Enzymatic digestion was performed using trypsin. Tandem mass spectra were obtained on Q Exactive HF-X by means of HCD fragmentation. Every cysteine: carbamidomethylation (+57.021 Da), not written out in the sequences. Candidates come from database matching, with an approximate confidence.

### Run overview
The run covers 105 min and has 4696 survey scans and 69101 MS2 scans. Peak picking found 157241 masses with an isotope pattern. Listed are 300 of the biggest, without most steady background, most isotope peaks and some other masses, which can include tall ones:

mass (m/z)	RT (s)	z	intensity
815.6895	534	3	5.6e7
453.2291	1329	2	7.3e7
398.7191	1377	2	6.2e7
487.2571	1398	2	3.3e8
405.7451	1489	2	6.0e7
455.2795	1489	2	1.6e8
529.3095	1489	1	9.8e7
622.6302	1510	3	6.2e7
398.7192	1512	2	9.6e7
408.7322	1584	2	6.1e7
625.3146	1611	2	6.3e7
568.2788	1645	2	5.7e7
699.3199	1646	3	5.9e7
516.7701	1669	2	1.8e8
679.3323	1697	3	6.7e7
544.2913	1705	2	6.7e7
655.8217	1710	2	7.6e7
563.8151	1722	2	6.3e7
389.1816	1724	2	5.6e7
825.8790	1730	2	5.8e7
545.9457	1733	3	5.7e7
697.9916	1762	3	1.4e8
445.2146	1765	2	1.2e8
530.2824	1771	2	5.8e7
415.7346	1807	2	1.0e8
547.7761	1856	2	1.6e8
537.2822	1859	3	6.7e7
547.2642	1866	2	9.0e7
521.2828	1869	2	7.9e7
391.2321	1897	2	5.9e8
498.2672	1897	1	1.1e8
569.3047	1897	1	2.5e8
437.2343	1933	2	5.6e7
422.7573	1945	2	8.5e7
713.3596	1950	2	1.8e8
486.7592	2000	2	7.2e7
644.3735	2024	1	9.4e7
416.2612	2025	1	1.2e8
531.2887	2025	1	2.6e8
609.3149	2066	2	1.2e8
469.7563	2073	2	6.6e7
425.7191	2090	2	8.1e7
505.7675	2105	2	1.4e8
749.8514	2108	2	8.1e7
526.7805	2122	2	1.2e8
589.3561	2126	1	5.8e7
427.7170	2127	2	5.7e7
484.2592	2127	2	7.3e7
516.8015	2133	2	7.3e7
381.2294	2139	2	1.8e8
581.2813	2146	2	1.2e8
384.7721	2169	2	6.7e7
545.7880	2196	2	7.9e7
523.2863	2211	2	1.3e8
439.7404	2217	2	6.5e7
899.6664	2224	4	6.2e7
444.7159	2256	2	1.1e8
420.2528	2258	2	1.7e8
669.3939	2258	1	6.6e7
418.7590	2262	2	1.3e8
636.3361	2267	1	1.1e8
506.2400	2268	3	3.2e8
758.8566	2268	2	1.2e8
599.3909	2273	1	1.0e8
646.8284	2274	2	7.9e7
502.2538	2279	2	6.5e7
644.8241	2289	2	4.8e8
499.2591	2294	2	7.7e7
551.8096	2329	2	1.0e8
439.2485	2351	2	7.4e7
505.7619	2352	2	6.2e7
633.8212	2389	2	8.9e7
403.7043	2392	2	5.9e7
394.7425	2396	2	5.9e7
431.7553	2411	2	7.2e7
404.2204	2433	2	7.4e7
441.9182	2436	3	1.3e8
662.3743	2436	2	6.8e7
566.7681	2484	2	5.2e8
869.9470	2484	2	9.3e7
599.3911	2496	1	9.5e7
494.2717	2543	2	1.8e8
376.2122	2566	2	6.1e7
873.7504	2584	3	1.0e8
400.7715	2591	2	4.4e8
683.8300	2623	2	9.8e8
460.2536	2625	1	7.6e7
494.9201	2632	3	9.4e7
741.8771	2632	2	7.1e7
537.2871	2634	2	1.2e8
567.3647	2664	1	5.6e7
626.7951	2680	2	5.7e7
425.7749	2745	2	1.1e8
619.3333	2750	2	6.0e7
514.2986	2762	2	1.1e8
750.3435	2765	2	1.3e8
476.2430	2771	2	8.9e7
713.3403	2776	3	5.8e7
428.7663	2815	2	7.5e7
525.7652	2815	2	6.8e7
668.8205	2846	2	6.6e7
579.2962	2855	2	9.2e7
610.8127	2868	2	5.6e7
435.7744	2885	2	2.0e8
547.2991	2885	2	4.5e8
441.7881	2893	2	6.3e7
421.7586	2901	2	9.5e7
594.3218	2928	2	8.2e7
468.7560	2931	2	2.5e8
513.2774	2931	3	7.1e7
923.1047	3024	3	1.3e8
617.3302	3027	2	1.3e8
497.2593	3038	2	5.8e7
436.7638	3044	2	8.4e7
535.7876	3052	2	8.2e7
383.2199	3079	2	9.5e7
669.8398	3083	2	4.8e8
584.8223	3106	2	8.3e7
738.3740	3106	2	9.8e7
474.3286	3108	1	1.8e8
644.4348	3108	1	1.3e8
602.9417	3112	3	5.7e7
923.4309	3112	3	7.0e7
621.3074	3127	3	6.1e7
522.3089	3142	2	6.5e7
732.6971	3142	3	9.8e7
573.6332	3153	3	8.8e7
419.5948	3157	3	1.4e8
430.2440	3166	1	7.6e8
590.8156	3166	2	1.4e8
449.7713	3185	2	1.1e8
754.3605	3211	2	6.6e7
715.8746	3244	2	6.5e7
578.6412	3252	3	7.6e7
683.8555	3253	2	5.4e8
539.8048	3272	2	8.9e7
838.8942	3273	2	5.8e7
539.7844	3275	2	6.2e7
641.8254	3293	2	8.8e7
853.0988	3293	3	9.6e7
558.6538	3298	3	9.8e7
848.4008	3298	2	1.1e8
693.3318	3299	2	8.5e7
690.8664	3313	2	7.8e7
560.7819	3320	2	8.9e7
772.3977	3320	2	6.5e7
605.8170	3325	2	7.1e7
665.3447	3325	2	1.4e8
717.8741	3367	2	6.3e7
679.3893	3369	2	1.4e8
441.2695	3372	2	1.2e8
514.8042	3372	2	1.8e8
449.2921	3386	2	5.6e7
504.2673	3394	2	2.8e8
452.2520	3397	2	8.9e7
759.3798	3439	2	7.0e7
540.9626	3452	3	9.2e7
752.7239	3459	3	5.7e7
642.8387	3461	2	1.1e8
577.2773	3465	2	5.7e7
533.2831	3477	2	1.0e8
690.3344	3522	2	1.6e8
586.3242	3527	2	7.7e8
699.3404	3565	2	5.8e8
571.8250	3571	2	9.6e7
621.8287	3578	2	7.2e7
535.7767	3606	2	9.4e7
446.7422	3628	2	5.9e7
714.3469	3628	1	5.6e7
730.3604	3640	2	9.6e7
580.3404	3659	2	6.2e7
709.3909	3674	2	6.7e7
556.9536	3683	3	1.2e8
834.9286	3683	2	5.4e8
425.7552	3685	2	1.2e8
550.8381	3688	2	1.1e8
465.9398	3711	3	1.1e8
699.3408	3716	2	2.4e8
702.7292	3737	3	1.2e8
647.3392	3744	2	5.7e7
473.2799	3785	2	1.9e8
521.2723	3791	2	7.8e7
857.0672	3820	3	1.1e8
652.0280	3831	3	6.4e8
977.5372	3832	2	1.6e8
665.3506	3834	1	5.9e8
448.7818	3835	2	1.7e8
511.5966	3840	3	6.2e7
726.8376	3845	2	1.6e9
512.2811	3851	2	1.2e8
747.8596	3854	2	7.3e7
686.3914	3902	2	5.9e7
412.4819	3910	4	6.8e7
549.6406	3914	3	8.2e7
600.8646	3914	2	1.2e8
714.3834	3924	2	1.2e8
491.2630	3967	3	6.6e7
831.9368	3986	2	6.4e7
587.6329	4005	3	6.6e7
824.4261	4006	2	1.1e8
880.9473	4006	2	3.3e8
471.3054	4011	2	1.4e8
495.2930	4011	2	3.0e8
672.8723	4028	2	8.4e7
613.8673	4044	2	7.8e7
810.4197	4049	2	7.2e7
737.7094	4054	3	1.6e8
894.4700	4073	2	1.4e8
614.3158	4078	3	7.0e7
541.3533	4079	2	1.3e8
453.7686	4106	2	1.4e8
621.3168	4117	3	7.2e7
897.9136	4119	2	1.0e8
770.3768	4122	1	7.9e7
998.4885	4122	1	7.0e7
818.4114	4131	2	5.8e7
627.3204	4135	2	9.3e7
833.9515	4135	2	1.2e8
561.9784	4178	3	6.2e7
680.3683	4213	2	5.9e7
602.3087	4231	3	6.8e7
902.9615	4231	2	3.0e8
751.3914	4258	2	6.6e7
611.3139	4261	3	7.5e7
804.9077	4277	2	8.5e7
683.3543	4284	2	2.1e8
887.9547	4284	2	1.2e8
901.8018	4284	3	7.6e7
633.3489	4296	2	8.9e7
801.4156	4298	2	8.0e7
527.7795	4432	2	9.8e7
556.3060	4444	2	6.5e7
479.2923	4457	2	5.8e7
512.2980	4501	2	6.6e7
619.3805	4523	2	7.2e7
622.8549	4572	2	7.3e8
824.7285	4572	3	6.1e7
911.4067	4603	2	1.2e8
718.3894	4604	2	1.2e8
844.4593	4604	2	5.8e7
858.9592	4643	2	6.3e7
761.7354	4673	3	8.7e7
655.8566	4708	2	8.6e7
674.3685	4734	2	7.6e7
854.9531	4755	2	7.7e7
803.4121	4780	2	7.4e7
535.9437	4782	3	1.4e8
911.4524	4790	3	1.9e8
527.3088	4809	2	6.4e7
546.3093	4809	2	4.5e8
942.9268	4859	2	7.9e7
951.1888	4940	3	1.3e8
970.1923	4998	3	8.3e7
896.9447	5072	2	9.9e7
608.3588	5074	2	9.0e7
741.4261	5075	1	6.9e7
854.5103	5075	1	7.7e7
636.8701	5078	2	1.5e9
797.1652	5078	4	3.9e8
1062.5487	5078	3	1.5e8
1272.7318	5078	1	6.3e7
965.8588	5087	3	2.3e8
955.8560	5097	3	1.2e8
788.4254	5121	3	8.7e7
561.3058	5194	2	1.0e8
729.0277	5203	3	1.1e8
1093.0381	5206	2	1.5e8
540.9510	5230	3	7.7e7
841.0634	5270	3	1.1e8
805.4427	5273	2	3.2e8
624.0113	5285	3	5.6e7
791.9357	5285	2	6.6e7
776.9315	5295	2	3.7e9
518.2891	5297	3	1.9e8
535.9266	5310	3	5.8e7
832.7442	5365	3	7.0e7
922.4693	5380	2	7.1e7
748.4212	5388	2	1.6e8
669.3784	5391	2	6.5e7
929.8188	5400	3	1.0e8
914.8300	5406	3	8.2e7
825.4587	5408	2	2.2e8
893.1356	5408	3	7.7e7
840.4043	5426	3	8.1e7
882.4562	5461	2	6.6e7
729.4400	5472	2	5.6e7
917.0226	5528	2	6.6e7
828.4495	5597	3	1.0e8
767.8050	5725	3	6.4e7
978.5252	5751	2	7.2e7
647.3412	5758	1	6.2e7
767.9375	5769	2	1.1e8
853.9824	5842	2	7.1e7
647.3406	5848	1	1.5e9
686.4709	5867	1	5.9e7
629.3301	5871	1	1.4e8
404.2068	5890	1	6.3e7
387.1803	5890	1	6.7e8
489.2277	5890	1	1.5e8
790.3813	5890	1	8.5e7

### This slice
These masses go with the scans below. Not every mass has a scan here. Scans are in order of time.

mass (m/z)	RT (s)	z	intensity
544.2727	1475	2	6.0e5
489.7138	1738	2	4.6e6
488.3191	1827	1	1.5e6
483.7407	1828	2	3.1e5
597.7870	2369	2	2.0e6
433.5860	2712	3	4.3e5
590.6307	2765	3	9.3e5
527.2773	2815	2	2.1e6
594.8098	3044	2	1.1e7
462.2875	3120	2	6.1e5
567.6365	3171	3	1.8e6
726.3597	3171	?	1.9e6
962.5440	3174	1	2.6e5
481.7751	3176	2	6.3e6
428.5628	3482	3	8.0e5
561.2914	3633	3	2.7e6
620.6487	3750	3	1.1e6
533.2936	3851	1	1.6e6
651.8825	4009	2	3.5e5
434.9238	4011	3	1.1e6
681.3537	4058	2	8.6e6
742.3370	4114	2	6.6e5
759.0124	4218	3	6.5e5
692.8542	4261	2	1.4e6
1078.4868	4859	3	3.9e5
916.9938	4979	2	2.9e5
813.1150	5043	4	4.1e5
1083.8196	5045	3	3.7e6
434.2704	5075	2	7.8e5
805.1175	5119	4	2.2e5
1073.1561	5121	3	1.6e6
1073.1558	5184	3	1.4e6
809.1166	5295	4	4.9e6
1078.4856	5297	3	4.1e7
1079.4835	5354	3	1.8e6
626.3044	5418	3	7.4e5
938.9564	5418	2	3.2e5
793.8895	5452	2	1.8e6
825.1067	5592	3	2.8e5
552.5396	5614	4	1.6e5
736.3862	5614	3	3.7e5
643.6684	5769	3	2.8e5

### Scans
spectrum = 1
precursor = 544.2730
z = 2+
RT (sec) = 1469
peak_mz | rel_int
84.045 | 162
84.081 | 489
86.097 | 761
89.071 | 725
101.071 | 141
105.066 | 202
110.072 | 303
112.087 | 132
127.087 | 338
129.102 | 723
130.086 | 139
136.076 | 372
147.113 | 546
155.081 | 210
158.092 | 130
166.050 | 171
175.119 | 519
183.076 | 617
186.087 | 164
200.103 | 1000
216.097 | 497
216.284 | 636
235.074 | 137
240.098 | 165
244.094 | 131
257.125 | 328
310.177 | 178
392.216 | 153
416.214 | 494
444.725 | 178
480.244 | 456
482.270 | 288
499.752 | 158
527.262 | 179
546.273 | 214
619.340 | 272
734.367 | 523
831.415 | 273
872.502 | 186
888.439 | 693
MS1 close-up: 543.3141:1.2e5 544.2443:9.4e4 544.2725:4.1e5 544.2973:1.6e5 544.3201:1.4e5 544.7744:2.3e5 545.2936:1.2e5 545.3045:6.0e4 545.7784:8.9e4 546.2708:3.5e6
Peptide matches: {"AQGPN[Deamidated]GGLSASK": 0.98}
Matched peaks: 84.05 Imm-Q-17; 84.08 Imm-K-17; 86.10 Imm-L/I; 101.07 Imm-Q; 127.09 int(GP-28); 129.10 y1-18; 130.09 y1-17; 147.11 y1; 155.08 int(GP); 158.09 int(QG-28); 183.08 b2-17; 186.09 int(QG); 200.10 b2; 240.10 b3-17; 257.13 b3; 310.18 y7(2+); 392.22 y4; 416.21 y9(2+); 444.73 y10(2+); 499.75 y11-18(2+); 619.34 y7; 734.37 y8; 831.42 y9; 888.44 y10

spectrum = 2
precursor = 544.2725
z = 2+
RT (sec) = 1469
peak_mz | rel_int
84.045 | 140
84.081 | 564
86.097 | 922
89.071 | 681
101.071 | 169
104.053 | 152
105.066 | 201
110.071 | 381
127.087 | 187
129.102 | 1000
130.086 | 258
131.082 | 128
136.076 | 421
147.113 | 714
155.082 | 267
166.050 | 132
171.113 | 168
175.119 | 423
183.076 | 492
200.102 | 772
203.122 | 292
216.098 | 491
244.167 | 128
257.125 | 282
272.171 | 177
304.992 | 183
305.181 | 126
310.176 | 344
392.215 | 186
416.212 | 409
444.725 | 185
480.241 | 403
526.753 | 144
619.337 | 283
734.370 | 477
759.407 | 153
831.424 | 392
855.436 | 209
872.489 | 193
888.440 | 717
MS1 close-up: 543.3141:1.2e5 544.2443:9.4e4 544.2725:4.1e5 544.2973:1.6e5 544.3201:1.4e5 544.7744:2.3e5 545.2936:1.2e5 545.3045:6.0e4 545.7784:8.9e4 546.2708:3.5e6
Same precursor as scan 1 and at about the same time. The peaks in common include that scan's y4, y7, y7(2+), y8, y9, y9(2+), y10 and y10(2+).
Peptide matches: {"AQGPN[Deamidated]GGLSASK": 0.98}
Matched peaks: 84.05 Imm-Q-17; 84.08 Imm-K-17; 86.10 Imm-L/I; 101.07 Imm-Q; 127.09 int(GP-28); 129.10 y1-18; 130.09 y1-17; 147.11 y1; 155.08 int(GP); 171.11 int(GL); 183.08 b2-17; 200.10 b2; 257.13 b3; 305.18 y3; 310.18 y7(2+); 392.22 y4; 416.21 y9(2+); 444.73 y10(2+); 619.34 y7; 734.37 y8; 831.42 y9; 888.44 y10

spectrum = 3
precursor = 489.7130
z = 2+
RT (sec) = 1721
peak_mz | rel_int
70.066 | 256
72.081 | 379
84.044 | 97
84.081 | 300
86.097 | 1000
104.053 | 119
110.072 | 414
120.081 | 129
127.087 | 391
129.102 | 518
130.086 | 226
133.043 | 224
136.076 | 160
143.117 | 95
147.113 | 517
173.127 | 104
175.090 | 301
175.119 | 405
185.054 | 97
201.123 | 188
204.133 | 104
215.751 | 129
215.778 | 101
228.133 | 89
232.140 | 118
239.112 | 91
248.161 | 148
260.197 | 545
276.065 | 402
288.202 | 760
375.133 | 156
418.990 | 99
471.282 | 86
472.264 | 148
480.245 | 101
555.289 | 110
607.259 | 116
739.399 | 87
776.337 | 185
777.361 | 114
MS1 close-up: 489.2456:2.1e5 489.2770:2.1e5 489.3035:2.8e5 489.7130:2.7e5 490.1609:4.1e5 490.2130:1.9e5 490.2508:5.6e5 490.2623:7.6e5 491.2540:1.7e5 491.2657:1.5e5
Peptide matches: {"AMDLNDDGK": 0.55, "none of these": 0.45}
Matched peaks: 84.08 Imm-K-17; 86.10 Imm-L/I; 104.05 Imm-M; 129.10 y1-18; 130.09 y1-17; 147.11 y1; 175.09 a2; 204.13 y2; 776.34 y7

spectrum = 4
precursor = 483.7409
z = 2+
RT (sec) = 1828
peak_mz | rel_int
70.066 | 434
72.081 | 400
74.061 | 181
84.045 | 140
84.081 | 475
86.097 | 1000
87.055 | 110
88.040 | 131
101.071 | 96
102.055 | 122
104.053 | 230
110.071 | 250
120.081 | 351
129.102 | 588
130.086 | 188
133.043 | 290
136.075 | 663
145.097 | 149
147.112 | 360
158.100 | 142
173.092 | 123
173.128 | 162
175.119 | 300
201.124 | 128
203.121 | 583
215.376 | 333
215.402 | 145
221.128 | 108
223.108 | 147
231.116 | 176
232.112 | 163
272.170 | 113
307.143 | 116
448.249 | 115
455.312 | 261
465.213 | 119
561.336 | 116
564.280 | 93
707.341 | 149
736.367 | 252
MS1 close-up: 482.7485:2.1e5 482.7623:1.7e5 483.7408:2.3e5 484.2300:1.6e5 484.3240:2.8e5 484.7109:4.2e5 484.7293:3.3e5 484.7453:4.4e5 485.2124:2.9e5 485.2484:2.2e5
Peptide matches: {"MVTAVSCAK": 0.98}
Matched peaks: 72.08 Imm-V; 74.06 Imm-T; 84.08 Imm-K-17; 104.05 Imm-M; 129.10 y1-18; 130.09 y1-17; 133.04 Imm-C(cam); 147.11 y1; 201.12 y2-17; 203.12 a2; 231.12 b2; 465.21 y4; 564.28 y5; 736.37 y7

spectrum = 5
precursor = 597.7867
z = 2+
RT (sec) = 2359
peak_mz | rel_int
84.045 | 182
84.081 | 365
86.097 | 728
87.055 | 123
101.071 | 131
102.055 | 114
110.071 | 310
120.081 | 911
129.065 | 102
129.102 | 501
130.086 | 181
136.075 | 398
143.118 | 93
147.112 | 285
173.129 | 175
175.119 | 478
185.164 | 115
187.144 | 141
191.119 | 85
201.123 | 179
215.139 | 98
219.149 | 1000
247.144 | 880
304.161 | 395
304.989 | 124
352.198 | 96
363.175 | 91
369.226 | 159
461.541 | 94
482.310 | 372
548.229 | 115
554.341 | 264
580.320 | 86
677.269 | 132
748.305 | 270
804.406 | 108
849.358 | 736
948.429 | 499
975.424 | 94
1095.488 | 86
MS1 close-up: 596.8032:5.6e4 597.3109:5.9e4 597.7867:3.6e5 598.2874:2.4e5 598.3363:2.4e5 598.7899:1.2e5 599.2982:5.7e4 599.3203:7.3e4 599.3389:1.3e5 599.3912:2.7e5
Peptide matches: {"VFVTAEEDER": 0.99}
Matched peaks: 84.05 Imm-E-18; 102.06 Imm-E; 120.08 Imm-F; 173.13 int(VT-28); 175.12 y1; 201.12 int(VT); 219.15 a2; 247.14 b2; 304.16 y2; 548.23 y4; 677.27 y5; 748.31 y6; 849.36 y7; 948.43 y8; 1095.49 y9

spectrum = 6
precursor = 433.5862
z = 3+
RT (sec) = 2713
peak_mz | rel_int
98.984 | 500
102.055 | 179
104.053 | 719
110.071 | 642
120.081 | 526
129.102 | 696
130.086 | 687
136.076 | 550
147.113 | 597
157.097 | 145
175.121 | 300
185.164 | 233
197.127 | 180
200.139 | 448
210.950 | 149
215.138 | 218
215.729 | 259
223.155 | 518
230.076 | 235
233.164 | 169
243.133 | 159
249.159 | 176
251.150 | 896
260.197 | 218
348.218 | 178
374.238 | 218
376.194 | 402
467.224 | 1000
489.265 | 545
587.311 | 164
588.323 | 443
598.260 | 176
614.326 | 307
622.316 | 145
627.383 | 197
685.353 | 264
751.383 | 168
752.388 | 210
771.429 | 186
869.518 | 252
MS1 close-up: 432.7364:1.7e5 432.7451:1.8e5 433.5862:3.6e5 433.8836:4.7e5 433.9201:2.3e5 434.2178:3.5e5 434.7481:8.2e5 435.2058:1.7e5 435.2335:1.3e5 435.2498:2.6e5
Peptide matches: {"TTNILERPLNK": 0.90}
Matched peaks: 102.06 Imm-E; 129.10 y1-18; 130.09 y1-17; 147.11 y1; 374.24 y3; 627.38 y5; 869.52 y7

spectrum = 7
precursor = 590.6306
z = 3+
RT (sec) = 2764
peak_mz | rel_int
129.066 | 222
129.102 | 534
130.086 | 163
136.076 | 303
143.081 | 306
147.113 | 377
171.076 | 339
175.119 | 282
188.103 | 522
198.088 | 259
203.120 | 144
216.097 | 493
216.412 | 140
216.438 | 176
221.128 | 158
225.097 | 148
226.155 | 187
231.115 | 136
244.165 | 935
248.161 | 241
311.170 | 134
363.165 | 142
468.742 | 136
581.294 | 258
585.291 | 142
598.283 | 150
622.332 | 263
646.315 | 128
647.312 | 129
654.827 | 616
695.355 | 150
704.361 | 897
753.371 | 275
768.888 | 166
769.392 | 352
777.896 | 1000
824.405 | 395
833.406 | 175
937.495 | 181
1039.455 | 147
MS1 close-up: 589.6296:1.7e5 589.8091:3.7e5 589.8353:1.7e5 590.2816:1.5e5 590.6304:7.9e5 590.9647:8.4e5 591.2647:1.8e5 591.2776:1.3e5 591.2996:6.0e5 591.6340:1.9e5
Peptide matches: {"NTFVLRPHCGEAGSPK": 0.90}
Matched peaks: 129.07 int(AG); 129.10 y1-18; 130.09 y1-17; 147.11 y1; 188.10 a2; 198.09 b2-18; 216.10 b2; 221.13 y5-18(2+); 226.16 y2-18; 244.17 y2; 363.17 b3; 598.28 y11(2+); 646.32 y12-17(2+); 647.31 b11-18(2+); 654.83 y12(2+); 695.36 y13-18(2+); 704.36 y13(2+); 768.89 y14-18(2+); 777.90 y14(2+); 1039.46 y10

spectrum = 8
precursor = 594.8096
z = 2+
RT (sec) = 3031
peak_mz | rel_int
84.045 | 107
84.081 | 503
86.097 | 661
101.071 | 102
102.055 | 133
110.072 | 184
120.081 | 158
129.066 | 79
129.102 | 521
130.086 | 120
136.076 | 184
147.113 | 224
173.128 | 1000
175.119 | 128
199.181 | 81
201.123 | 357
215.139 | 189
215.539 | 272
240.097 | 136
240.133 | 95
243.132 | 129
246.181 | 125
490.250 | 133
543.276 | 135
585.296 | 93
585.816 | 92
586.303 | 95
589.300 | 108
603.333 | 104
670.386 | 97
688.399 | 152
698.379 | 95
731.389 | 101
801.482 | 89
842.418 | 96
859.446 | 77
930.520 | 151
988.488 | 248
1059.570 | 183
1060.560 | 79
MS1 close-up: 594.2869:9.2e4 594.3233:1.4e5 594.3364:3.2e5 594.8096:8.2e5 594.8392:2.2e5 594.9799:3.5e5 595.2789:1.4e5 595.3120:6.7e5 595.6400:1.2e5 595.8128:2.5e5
Peptide matches: {"SLEQQLDEVK": 0.99}
Matched peaks: 84.05 Imm-E-18; 84.08 Imm-K-17; 86.10 Imm-L/I; 101.07 Imm-Q; 102.06 Imm-E; 129.10 y1-18; 130.09 y1-17; 147.11 y1; 173.13 a2; 201.12 b2; 215.14 int(LE-28); 243.13 int(LE); 246.18 y2; 490.25 y4; 586.30 precursor-17(2+); 603.33 y5; 731.39 y6; 842.42 y7-17; 859.45 y7; 988.49 y8

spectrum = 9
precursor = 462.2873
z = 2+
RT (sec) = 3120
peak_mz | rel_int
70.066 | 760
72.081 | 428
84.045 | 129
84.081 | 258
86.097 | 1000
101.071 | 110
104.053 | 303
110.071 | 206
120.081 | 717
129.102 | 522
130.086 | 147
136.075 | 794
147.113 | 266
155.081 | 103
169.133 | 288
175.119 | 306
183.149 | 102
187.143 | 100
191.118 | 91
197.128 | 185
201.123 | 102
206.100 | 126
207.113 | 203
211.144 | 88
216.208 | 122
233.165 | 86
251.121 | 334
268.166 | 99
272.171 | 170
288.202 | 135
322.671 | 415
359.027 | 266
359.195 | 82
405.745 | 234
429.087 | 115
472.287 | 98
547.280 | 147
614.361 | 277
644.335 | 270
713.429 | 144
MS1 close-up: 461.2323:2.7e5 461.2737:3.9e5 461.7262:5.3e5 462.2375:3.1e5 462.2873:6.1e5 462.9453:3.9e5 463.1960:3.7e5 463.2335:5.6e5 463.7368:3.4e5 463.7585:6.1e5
Peptide matches: {"IPVAAPSLR": 0.99}
Matched peaks: 70.07 Imm-P; 72.08 Imm-V; 86.10 Imm-L/I; 175.12 y1; 183.15 a2; 211.14 b2; 268.17 int(PVA); 288.20 y2; 405.75 y8(2+); 472.29 y4; 614.36 y6; 713.43 y7

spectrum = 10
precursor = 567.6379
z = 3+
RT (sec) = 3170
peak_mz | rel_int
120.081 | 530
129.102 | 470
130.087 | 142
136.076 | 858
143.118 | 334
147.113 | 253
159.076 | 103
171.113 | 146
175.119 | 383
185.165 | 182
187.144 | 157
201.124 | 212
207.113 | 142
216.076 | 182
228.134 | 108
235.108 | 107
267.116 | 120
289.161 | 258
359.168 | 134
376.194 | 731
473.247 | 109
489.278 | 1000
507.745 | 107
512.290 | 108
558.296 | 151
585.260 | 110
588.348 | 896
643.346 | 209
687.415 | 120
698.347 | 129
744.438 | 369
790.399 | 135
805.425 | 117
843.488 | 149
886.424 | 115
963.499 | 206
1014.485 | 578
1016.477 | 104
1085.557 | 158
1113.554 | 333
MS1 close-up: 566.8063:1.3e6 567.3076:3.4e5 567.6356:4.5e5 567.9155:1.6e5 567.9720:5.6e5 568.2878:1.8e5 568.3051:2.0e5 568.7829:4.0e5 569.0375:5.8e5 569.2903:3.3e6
Peptide matches: {"SDRPELTSAGVVISGGR": 0.99}
Matched peaks: 159.08 int(SA); 175.12 y1; 201.12 int(IS); 228.13 int(AGV); 289.16 y3; 359.17 b3; 376.19 y4; 489.28 y5; 507.75 b10(2+); 585.26 b5; 588.35 y6; 687.42 y7; 698.35 b6; 744.44 y8; 886.42 b8; 1014.49 b10; 1085.56 a11; 1113.55 b11

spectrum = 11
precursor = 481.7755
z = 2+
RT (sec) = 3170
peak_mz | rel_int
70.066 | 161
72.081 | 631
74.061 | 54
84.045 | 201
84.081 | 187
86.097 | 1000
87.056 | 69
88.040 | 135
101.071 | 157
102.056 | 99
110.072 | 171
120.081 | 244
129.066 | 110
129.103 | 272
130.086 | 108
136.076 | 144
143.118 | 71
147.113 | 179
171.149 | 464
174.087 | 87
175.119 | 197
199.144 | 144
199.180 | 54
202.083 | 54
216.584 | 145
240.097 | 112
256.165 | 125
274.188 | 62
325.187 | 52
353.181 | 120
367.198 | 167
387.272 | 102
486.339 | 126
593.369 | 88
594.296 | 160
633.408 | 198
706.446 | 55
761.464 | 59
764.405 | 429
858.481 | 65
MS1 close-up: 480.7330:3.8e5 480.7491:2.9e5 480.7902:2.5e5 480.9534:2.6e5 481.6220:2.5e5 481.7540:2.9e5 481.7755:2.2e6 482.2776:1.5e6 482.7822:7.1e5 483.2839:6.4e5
Peptide matches: {"VVGLGSFQR": 0.98}
Matched peaks: 72.08 Imm-V; 84.05 Imm-Q-17; 86.10 Imm-L/I; 101.07 Imm-Q; 120.08 Imm-F; 171.15 a2; 175.12 y1; 199.14 b2; 256.17 b3; 594.30 y5; 764.41 y7

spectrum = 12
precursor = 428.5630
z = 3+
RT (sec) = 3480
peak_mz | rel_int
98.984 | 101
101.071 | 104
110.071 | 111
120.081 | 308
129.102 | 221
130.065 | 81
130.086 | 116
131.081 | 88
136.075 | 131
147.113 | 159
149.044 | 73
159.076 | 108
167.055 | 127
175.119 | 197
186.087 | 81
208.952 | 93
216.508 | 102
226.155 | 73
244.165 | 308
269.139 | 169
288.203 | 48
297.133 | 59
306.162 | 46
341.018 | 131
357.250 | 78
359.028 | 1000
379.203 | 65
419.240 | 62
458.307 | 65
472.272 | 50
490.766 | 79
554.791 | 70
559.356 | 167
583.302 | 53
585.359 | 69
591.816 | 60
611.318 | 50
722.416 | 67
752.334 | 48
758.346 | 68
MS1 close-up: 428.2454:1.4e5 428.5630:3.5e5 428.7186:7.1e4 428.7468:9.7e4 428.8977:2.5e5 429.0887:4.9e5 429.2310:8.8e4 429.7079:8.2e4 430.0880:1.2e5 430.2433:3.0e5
Peptide matches: {"TGQQFHIDIPK": 0.99}
Matched peaks: 101.07 Imm-Q; 110.07 Imm-H; 120.08 Imm-F; 129.10 y1-18; 130.09 y1-17; 131.08 a2; 147.11 y1; 159.08 b2; 226.16 y2-18; 244.17 y2; 357.25 y3; 472.27 y4; 490.77 y8-17(2+); 554.79 y9-17(2+); 583.30 y10-17(2+); 585.36 y5; 591.82 y10(2+); 722.42 y6

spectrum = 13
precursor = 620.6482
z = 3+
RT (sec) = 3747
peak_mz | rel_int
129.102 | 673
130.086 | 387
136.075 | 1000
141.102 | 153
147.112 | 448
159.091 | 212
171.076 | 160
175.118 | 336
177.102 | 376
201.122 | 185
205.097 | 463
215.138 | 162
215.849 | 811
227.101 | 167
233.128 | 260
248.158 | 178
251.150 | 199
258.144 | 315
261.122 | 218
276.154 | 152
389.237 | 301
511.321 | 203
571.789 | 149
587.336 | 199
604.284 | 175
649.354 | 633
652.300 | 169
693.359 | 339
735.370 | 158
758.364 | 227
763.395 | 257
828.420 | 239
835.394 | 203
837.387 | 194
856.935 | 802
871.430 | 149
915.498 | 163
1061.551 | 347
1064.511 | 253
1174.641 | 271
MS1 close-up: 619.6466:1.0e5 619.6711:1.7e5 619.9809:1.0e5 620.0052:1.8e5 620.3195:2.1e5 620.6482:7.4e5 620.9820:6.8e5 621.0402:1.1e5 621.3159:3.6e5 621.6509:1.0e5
Peptide matches: {"FGGESAHLNALNPYLEK": 0.99}
Matched peaks: 129.10 y1-18; 130.09 y1-17; 136.08 Imm-Y; 147.11 y1; 177.10 a2; 205.10 b2; 233.13 int(PY-28); 251.15 int(HL); 258.14 y2-18; 261.12 int(PY); 276.15 y2; 389.24 y3; 649.35 y5; 763.40 y6; 828.42 y15(2+); 856.94 y16(2+); 1061.55 y9; 1174.64 y10

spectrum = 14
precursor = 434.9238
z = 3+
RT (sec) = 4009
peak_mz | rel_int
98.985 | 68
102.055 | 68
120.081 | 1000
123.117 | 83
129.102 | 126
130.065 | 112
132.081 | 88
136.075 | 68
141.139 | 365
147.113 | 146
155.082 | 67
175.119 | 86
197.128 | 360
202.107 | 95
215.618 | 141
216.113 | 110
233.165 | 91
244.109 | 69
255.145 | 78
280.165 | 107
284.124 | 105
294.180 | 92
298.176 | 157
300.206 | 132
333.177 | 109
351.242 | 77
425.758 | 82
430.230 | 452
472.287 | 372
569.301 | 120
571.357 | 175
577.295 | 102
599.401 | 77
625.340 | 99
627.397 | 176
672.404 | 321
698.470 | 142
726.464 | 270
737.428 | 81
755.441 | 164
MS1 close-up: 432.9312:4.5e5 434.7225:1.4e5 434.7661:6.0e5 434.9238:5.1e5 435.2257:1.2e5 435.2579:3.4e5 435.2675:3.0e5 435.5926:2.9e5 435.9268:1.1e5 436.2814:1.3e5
Peptide matches: {"FLRPIVFPGEK": 0.99}
Matched peaks: 102.06 Imm-E; 120.08 Imm-F; 129.10 y1-18; 147.11 y1; 215.62 y4(2+); 233.17 a2; 284.12 int(PGE); 333.18 y3; 430.23 y4; 577.30 y5; 599.40 a5; 627.40 b5; 698.47 a6; 726.46 b6

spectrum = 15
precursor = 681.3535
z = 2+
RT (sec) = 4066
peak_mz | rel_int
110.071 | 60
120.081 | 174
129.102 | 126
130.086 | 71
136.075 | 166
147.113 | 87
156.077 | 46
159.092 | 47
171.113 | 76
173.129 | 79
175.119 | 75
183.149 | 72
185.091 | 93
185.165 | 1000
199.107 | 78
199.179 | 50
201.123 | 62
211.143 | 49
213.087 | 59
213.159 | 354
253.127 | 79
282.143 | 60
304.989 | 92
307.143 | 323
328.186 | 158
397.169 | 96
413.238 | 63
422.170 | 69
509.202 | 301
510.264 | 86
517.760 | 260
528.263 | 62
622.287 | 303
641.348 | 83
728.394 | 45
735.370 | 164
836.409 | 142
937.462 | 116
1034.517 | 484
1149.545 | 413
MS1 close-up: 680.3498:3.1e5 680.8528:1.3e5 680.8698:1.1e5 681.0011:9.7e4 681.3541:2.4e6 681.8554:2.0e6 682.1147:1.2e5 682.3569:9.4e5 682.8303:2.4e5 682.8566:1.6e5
Peptide matches: {"LVDPTTLISDCK": 0.99}
Matched peaks: 129.10 y1-18; 130.09 y1-17; 147.11 y1; 171.11 int(PT-28); 173.13 int(IS-28); 185.09 int(DP-28); 185.17 a2; 199.11 int(PT); 201.12 int(IS); 213.09 int(DP); 213.16 b2; 307.14 y2; 328.19 b3; 413.24 int(PTTL); 422.17 y3; 509.20 y4; 517.76 y9(2+); 622.29 y5; 735.37 y6; 836.41 y7; 937.46 y8; 1034.52 y9; 1149.55 y10

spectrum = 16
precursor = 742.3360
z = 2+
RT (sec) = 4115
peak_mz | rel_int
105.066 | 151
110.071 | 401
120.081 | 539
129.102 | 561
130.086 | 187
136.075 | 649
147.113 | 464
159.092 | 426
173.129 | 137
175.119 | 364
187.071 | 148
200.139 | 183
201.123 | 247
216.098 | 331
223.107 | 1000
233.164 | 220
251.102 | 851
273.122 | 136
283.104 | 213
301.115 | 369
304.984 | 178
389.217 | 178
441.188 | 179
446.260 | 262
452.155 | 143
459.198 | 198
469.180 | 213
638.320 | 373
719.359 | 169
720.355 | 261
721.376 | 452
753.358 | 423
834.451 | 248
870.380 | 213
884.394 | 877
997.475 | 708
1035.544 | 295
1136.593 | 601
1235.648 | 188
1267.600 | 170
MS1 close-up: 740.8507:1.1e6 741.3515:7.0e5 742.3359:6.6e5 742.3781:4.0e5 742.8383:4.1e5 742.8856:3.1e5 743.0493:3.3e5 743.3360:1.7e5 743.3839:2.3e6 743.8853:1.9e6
Peptide matches: {"EGNWLMDYTAQR": 0.99}
Matched peaks: 136.08 Imm-Y; 159.09 Imm-W; 175.12 y1; 187.07 b2; 273.12 a3; 283.10 b3-18; 301.12 b3; 469.18 b4-18; 638.32 y5; 753.36 y6; 884.39 y7; 997.48 y8

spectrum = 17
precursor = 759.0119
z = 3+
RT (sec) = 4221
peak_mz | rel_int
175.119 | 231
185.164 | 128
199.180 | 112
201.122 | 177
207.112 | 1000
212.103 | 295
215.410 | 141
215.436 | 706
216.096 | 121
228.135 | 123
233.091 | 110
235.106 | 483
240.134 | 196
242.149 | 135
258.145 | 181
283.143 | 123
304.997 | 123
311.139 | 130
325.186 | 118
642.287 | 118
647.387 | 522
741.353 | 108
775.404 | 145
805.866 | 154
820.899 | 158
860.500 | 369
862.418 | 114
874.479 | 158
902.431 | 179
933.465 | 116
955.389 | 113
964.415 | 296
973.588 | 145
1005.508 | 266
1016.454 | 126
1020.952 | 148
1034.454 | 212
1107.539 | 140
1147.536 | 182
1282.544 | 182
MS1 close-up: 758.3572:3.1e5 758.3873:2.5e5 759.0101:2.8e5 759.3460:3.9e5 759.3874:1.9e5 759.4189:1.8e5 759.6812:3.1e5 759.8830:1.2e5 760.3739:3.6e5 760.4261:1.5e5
Peptide matches: {"SFLGMESAGIHETCYNSIMK": 0.90}
Matched peaks: 207.11 a2; 216.10 int(SAG); 235.11 b2; 242.15 int(AGI); 805.87 y14(2+); 964.42 y17(2+); 1016.45 y8; 1020.95 y18(2+); 1282.54 y10

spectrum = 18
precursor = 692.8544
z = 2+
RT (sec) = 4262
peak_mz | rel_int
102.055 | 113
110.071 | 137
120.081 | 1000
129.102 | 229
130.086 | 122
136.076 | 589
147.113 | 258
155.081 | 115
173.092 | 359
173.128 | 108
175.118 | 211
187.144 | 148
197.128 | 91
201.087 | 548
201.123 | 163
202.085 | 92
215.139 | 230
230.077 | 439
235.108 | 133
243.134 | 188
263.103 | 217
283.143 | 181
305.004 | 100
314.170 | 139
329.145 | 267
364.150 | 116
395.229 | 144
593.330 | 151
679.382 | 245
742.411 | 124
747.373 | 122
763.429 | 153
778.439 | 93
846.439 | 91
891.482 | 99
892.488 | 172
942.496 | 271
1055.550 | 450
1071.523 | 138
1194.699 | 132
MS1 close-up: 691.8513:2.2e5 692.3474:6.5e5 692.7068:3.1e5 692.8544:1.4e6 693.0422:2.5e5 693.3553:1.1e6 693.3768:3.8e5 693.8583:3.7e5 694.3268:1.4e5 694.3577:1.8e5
Peptide matches: {"AELEAEYLATFK": 0.99}
Matched peaks: 102.06 Imm-E; 120.08 Imm-F; 129.10 y1-18; 130.09 y1-17; 136.08 Imm-Y; 147.11 y1; 173.09 a2; 201.09 b2; 215.14 int(EL-28); 243.13 int(EL); 314.17 b3; 364.15 int(AEY); 395.23 y3; 742.41 y6; 942.50 y8; 1071.52 y9

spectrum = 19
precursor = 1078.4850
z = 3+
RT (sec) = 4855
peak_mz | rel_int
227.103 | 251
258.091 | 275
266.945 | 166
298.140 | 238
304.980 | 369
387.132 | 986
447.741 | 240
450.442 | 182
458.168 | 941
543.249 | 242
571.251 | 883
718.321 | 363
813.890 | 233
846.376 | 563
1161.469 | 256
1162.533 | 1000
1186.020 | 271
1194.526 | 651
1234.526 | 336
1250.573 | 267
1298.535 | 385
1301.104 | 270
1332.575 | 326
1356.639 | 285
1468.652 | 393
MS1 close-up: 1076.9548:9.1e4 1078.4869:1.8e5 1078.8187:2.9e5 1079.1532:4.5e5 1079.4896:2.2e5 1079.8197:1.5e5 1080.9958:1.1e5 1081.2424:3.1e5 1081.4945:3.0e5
Peptide matches: {"CPEALFQPSFLGMESAGIHETCYNSIM[Oxidation]K": 0.90}
Matched peaks: 227.10 int(PE); 258.09 b2; 298.14 int(PEA); 387.13 b3; 458.17 b4; 571.25 b5; 718.32 b6; 846.38 b7; 1161.47 y9; 1162.53 y21-64(2+); 1186.02 y21-17(2+); 1194.53 y21(2+); 1298.54 y10; 1468.65 y12

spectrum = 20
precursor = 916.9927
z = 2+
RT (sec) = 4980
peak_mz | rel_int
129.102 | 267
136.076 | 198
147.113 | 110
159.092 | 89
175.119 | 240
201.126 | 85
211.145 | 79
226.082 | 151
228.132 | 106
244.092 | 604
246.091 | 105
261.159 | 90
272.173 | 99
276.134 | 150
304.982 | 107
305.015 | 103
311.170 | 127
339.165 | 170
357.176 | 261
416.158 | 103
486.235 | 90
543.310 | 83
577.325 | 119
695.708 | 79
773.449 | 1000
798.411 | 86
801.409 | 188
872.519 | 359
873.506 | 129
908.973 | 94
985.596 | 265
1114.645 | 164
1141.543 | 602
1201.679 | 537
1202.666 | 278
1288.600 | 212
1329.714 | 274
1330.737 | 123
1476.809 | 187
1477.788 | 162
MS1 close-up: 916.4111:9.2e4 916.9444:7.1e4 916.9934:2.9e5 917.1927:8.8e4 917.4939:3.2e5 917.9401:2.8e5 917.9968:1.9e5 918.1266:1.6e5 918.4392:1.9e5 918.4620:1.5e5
Peptide matches: {"ENIFQSEIVPVSITTR": 0.99}
Matched peaks: 175.12 y1; 226.08 b2-18; 228.13 int(NI); 244.09 b2; 261.16 int(IF); 276.13 int(FQ); 339.17 b3-18; 357.18 b3; 486.24 b4-18; 577.33 y5; 773.45 y7; 872.52 y8; 985.60 y9; 1114.65 y10; 1201.68 y11; 1476.81 y13

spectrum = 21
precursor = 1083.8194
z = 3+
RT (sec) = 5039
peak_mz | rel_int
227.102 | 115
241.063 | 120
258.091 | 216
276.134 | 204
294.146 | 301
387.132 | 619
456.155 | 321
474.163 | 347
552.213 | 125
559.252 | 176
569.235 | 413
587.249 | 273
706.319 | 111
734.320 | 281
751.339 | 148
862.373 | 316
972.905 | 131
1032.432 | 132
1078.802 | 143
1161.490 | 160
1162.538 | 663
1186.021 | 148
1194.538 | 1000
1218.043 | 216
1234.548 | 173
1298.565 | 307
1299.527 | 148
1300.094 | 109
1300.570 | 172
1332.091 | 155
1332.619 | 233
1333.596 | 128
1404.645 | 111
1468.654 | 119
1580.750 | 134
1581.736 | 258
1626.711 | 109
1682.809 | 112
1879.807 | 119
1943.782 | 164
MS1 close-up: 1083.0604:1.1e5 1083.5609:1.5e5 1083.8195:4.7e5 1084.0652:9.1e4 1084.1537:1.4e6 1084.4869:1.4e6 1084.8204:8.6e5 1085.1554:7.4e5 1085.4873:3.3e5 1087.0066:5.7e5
Compared with scan 19, this peptide measures about 16.00 Da heavier. Recurring here: scan 19's y9, y12 and y21(2+). Moved by the same mass: that scan's b4 to 474.16, b5 to 587.25, b6 to 734.32, b7 to 862.37.
Peptide matches: {"CP[Oxidation]EALFQPSFLGMESAGIHETCYNSIM[Oxidation]K": 0.90}
Matched peaks: 276.13 y2-18; 294.15 y2; 456.16 b4-18; 474.16 b4; 559.25 a5; 569.24 b5-18; 587.25 b5; 706.32 y11(2+); 734.32 b6; 862.37 b7; 1032.43 y8; 1161.49 y9; 1162.54 y21-64(2+); 1186.02 y21-17(2+); 1194.54 y21(2+); 1234.55 y10-64; 1298.57 y10; 1300.09 y23-64(2+); 1332.09 y23(2+); 1404.65 y12-64; 1468.65 y12; 1626.71 y14

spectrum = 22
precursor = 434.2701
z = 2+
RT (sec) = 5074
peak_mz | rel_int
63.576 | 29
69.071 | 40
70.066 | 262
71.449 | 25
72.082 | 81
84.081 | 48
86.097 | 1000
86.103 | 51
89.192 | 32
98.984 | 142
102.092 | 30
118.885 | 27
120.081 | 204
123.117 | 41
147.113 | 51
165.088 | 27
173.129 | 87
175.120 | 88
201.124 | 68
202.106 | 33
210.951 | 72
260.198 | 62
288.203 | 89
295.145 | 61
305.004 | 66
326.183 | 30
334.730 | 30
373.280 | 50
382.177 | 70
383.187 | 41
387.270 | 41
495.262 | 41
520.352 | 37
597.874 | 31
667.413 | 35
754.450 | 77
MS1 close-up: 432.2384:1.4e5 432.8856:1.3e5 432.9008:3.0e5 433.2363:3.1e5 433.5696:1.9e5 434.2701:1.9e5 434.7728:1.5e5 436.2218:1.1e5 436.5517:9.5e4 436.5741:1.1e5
Peptide matches: {"ISFFLLK": 0.45, "LSFFLLK": 0.45}
Leucine and isoleucine cannot be told apart here.
Matched peaks, assuming the first: 84.08 Imm-K-17; 86.10 Imm-L/I; 120.08 Imm-F; 147.11 y1; 173.13 a2; 201.12 b2; 260.20 y2; 295.15 int(FF); 373.28 y3; 382.18 int(SFF); 495.26 b4; 520.35 y4; 667.41 y5; 754.45 y6

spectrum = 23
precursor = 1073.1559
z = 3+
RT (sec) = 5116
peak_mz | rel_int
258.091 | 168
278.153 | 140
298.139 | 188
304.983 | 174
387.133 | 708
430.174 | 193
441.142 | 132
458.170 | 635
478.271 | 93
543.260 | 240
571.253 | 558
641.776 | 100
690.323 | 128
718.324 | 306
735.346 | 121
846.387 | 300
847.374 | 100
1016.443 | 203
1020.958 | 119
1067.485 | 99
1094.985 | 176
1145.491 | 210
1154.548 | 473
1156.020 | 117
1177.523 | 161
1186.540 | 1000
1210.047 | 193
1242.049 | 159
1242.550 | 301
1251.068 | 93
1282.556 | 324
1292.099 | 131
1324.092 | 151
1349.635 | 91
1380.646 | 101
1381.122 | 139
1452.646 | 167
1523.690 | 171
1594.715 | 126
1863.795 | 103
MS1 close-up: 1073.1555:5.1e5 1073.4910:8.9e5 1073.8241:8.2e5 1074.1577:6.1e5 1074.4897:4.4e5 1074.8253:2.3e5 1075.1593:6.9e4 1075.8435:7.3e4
Against scan 19, the neutral mass is about 15.99 Da lighter. Recurring here: that scan's b2, b3, b4, b5, b6 and b7. Shifted by that mass, divided by the ion's charge: that scan's y9 to 1145.49, y10 to 1282.56, y12 to 1452.65, y21(2+) to 1186.54.
Peptide matches: {"CPEALFQPSFLGMESAGIHETCYNSIMK": 0.99}
Matched peaks: 258.09 b2; 278.15 y2; 298.14 int(PEA); 387.13 b3; 430.17 a4; 458.17 b4; 478.27 y4; 543.26 a5; 571.25 b5; 641.78 y10(2+); 690.32 a6; 718.32 b6; 846.39 b7; 1016.44 y8; 1020.96 y18(2+); 1067.49 precursor-17(3+); 1145.49 y9; 1177.52 b10; 1186.54 y21(2+); 1242.05 y22-17(2+); 1242.55 y22-17(2+) M+1; 1282.56 y10; 1324.09 y23(2+); 1380.65 y24(2+); 1452.65 y12; 1523.69 y13

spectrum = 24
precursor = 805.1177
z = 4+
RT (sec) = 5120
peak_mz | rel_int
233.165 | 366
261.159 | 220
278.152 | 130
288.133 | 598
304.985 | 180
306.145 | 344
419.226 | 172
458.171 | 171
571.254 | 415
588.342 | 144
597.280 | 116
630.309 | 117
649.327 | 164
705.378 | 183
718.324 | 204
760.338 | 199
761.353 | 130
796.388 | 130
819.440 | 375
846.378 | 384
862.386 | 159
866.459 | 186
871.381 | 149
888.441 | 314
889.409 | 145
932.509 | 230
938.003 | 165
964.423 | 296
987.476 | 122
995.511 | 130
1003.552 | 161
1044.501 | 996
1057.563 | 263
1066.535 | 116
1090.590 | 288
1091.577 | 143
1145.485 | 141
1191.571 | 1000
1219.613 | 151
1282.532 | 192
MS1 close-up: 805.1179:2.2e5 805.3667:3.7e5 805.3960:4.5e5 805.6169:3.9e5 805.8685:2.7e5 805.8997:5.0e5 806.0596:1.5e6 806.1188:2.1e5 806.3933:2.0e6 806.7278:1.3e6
Same neutral mass as scan 23, in a different charge state and at about the same time. Shared peaks include that scan's b4, b5, b6, b7, y2, y9 and y10.
Peptide matches: {"CPEALFQPSFLGMESAGIHETCYNSIMK": 0.90}
Matched peaks: 278.15 y2; 458.17 b4; 571.25 b5; 718.32 b6; 846.38 b7; 964.42 y17(2+); 987.48 y26(3+); 1145.49 y9; 1282.53 y10

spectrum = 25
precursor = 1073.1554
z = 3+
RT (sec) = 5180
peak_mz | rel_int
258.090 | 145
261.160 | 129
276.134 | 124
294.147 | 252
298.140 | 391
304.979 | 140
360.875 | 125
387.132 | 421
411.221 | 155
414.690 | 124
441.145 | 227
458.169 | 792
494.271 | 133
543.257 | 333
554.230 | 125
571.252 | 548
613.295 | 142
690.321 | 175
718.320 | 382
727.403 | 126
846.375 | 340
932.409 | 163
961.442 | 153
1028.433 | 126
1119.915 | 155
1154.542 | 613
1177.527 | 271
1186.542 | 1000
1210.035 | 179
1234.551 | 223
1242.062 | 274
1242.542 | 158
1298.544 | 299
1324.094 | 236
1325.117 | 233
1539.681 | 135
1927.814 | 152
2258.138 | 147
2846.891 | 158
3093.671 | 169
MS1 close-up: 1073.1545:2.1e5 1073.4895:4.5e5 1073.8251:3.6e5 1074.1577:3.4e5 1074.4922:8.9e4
Same precursor as scan 23. The peaks in common include that scan's b3, b4, b5, b6, b7, b10, y21(2+) and y23(2+).
Peptide matches: {"CPEALFQPSFLGMESAGIHETCYNSIMK": 0.90}
Matched peaks: 258.09 b2; 261.16 int(LF); 276.13 int(FQ); 298.14 int(PEA); 387.13 b3; 411.22 int(PEAL); 458.17 b4; 543.26 a5; 571.25 b5; 690.32 a6; 718.32 b6; 846.38 b7; 1177.53 b10; 1186.54 y21(2+); 1242.06 y22-17(2+); 1324.09 y23(2+); 1927.81 y17

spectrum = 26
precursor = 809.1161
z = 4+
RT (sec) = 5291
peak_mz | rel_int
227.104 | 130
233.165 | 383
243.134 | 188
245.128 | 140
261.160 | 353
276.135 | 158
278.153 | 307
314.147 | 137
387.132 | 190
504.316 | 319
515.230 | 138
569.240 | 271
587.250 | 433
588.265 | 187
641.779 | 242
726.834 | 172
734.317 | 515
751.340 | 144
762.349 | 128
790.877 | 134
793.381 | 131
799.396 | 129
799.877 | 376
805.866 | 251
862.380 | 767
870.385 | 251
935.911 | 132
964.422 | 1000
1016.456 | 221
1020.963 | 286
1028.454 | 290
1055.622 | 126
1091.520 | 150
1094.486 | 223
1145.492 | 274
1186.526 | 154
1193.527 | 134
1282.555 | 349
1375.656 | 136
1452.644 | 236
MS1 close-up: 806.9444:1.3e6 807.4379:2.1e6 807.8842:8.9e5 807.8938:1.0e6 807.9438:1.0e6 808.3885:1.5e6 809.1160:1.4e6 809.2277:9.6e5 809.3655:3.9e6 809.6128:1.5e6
Relative to scan 21, the neutral mass is about 16.00 Da lighter. Shared peaks include that scan's b5, b6 and b7. Moved by the same mass, divided by the ion's charge: that scan's y2 to 278.15, y9 to 1145.49, y10 to 1282.56, y12 to 1452.64, y21(2+) to 1186.53.
Peptide matches: {"CP[Oxidation]EALFQPSFLGMESAGIHETCYNSIMK": 0.99}
Matched peaks: 233.17 int(LF-28); 261.16 int(LF); 276.14 int(FQ); 278.15 y2; 569.24 b5-18; 587.25 b5; 641.78 y10(2+); 726.83 y12(2+); 734.32 b6; 762.35 y13(2+); 805.87 y14(2+); 862.38 b7; 870.39 y15(2+); 935.91 y16(2+); 964.42 y17(2+); 1016.46 y8; 1020.96 y18(2+); 1028.45 b9-18; 1094.49 y19(2+); 1145.49 y9; 1186.53 y21(2+); 1193.53 b10; 1282.56 y10; 1452.64 y12

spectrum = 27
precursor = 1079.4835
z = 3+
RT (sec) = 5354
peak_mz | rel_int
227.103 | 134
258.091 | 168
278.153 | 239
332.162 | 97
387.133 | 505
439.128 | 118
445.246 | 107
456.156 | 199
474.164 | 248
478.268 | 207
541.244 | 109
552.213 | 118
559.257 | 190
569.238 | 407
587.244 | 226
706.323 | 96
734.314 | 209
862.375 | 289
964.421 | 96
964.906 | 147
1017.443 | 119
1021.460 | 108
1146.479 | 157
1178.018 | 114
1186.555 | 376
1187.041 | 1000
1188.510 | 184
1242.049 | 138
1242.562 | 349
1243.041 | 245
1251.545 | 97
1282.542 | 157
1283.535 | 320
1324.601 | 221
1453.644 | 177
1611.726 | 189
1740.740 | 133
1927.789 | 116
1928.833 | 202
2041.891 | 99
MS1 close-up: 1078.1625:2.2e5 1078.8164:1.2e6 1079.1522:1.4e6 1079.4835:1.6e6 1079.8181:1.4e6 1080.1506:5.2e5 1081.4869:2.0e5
Peptide matches: {"CPEALFQPSFLGM[Oxidation]ESAGIHETCYN[Deamidated]SIMK with an M+2 precursor": 0.80, "none of these": 0.20}
Matched peaks: 258.09 b2; 278.15 y2; 332.16 int(PSF); 387.13 b3; 439.13 int(CYN[Deamidated]); 445.25 int(PSFL); 478.27 y4; 862.38 y15-17(2+); 1017.44 y8; 1146.48 y9; 1283.54 y10; 1453.64 y12; 1611.73 y14; 1740.74 y15; 1927.79 y17-17

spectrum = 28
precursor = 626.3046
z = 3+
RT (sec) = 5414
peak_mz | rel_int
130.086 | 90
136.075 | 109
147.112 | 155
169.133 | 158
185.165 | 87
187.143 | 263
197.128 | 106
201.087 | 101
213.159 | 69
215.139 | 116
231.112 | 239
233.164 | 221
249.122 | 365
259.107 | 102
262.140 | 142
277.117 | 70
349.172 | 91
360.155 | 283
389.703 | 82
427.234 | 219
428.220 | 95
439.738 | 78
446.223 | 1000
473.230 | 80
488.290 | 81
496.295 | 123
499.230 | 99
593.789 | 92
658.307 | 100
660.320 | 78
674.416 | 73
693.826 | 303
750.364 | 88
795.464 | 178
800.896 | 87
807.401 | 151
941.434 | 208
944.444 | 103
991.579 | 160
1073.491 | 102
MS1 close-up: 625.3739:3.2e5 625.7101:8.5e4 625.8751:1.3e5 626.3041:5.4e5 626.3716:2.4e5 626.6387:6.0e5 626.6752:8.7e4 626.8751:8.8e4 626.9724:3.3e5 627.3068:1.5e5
Peptide matches: {"EFTLAEIEHFVDPSDK": 0.99}
Matched peaks: 130.09 y1-17; 147.11 y1; 187.14 int(TL-28); 197.13 int(TL-18); 201.09 int(AE); 215.14 int(TL); 249.12 a2; 259.11 b2-18; 262.14 y2; 277.12 b2; 349.17 y3; 360.16 b3-18; 428.22 y4-18; 446.22 y4; 499.23 int(HFVD); 593.79 y10(2+); 658.31 y11(2+); 660.32 y6; 693.83 y12(2+); 750.36 y13(2+); 800.90 y14(2+); 807.40 y7; 944.44 y8; 1073.49 y9

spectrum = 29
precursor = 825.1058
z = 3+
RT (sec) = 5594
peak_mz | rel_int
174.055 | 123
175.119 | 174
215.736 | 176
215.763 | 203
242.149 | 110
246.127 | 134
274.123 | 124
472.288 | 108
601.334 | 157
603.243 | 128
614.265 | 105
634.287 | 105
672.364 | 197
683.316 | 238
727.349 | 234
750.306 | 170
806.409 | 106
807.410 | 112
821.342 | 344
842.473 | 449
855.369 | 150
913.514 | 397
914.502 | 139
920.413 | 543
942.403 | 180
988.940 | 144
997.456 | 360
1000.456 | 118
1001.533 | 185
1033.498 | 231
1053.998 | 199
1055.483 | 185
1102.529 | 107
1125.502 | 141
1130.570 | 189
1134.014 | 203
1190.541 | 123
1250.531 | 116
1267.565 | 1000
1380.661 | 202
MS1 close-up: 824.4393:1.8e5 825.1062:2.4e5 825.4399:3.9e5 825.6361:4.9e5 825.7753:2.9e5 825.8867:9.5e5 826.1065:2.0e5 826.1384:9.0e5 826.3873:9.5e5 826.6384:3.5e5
Peptide matches: no reliable match

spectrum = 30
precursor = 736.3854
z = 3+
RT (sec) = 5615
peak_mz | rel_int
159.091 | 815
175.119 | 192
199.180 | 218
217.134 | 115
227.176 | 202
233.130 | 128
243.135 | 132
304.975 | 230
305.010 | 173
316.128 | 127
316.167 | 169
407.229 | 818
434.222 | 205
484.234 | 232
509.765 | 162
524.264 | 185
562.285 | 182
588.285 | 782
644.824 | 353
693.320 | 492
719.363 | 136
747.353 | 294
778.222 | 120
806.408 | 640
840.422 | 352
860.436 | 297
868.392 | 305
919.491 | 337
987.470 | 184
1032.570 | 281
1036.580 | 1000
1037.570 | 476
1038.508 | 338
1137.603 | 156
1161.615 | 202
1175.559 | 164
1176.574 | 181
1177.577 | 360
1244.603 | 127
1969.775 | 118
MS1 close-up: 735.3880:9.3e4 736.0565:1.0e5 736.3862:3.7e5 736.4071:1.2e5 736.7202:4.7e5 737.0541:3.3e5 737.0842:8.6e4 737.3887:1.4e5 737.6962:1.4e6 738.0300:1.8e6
Peptide matches: {"LDHLMHLWELLLMQSAEK": 0.99}
Matched peaks: 159.09 Imm-W; 199.18 int(LL-28); 227.18 int(LL); 243.14 int(EL); 316.13 int(WE); 434.22 y4; 562.29 y5; 588.29 b9(2+); 644.82 b10(2+); 693.32 y6; 719.36 a6; 747.35 b6; 806.41 y7; 860.44 b7; 919.49 y8; 1032.57 y9; 1038.51 y17-18(2+); 1161.62 y10; 1175.56 b9

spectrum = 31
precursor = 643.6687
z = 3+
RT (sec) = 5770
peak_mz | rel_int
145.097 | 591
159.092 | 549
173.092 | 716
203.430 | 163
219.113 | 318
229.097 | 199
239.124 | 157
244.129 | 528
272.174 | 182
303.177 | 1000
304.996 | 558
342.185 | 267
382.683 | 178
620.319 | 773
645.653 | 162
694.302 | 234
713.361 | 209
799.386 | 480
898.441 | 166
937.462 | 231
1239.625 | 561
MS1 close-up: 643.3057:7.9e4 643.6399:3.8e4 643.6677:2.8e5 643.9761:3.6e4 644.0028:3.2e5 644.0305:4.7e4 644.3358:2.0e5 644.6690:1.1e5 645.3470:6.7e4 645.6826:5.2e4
Peptide matches: {"TAAFLWPMLVHIMDQR": 0.90}
Matched peaks: 145.10 a2; 159.09 Imm-W; 173.09 b2; 219.11 int(AF); 244.13 b3; 303.18 y2; 342.19 int(PML); 620.32 y10(2+); 713.36 y11(2+); 799.39 y6; 1239.63 y10

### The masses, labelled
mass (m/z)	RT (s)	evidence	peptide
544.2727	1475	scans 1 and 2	AQGPN[Deamidated]GGLSASK
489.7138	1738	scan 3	AMDLNDDGK (uncertain)
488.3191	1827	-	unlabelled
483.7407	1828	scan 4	MVTAVSCAK
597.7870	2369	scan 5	VFVTAEEDER
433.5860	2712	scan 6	TTNILERPLNK
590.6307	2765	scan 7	NTFVLRPHCGEAGSPK
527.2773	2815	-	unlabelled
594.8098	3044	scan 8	SLEQQLDEVK
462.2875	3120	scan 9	IPVAAPSLR
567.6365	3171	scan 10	SDRPELTSAGVVISGGR
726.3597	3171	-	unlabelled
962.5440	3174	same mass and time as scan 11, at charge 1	VVGLGSFQR
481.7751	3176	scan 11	VVGLGSFQR
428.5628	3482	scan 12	TGQQFHIDIPK
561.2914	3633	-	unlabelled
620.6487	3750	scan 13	FGGESAHLNALNPYLEK
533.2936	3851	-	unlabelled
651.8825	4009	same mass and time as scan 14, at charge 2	FLRPIVFPGEK
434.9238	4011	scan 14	FLRPIVFPGEK
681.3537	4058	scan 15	LVDPTTLISDCK
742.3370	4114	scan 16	EGNWLMDYTAQR
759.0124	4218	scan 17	SFLGMESAGIHETCYNSIMK
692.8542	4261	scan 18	AELEAEYLATFK
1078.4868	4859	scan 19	CPEALFQPSFLGMESAGIHETCYNSIM[Oxidation]K
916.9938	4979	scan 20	ENIFQSEIVPVSITTR
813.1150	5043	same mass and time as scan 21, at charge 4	CP[Oxidation]EALFQPSFLGMESAGIHETCYNSIM[Oxidation]K
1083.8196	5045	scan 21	CP[Oxidation]EALFQPSFLGMESAGIHETCYNSIM[Oxidation]K
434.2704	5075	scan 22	ISFFLLK (I or L uncertain)
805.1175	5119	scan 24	CPEALFQPSFLGMESAGIHETCYNSIMK
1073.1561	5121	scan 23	CPEALFQPSFLGMESAGIHETCYNSIMK
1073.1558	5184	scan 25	CPEALFQPSFLGMESAGIHETCYNSIMK
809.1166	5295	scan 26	CP[Oxidation]EALFQPSFLGMESAGIHETCYNSIMK
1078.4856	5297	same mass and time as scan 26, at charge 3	CP[Oxidation]EALFQPSFLGMESAGIHETCYNSIMK
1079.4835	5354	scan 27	CPEALFQPSFLGM[Oxidation]ESAGIHETCYN[Deamidated]SIMK with an M+2 precursor (uncertain)
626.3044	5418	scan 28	EFTLAEIEHFVDPSDK
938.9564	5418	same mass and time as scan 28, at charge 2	EFTLAEIEHFVDPSDK
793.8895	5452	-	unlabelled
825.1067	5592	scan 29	unlabelled
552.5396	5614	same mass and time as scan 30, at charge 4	LDHLMHLWELLLMQSAEK
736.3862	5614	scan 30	LDHLMHLWELLLMQSAEK
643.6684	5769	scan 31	TAAFLWPMLVHIMDQR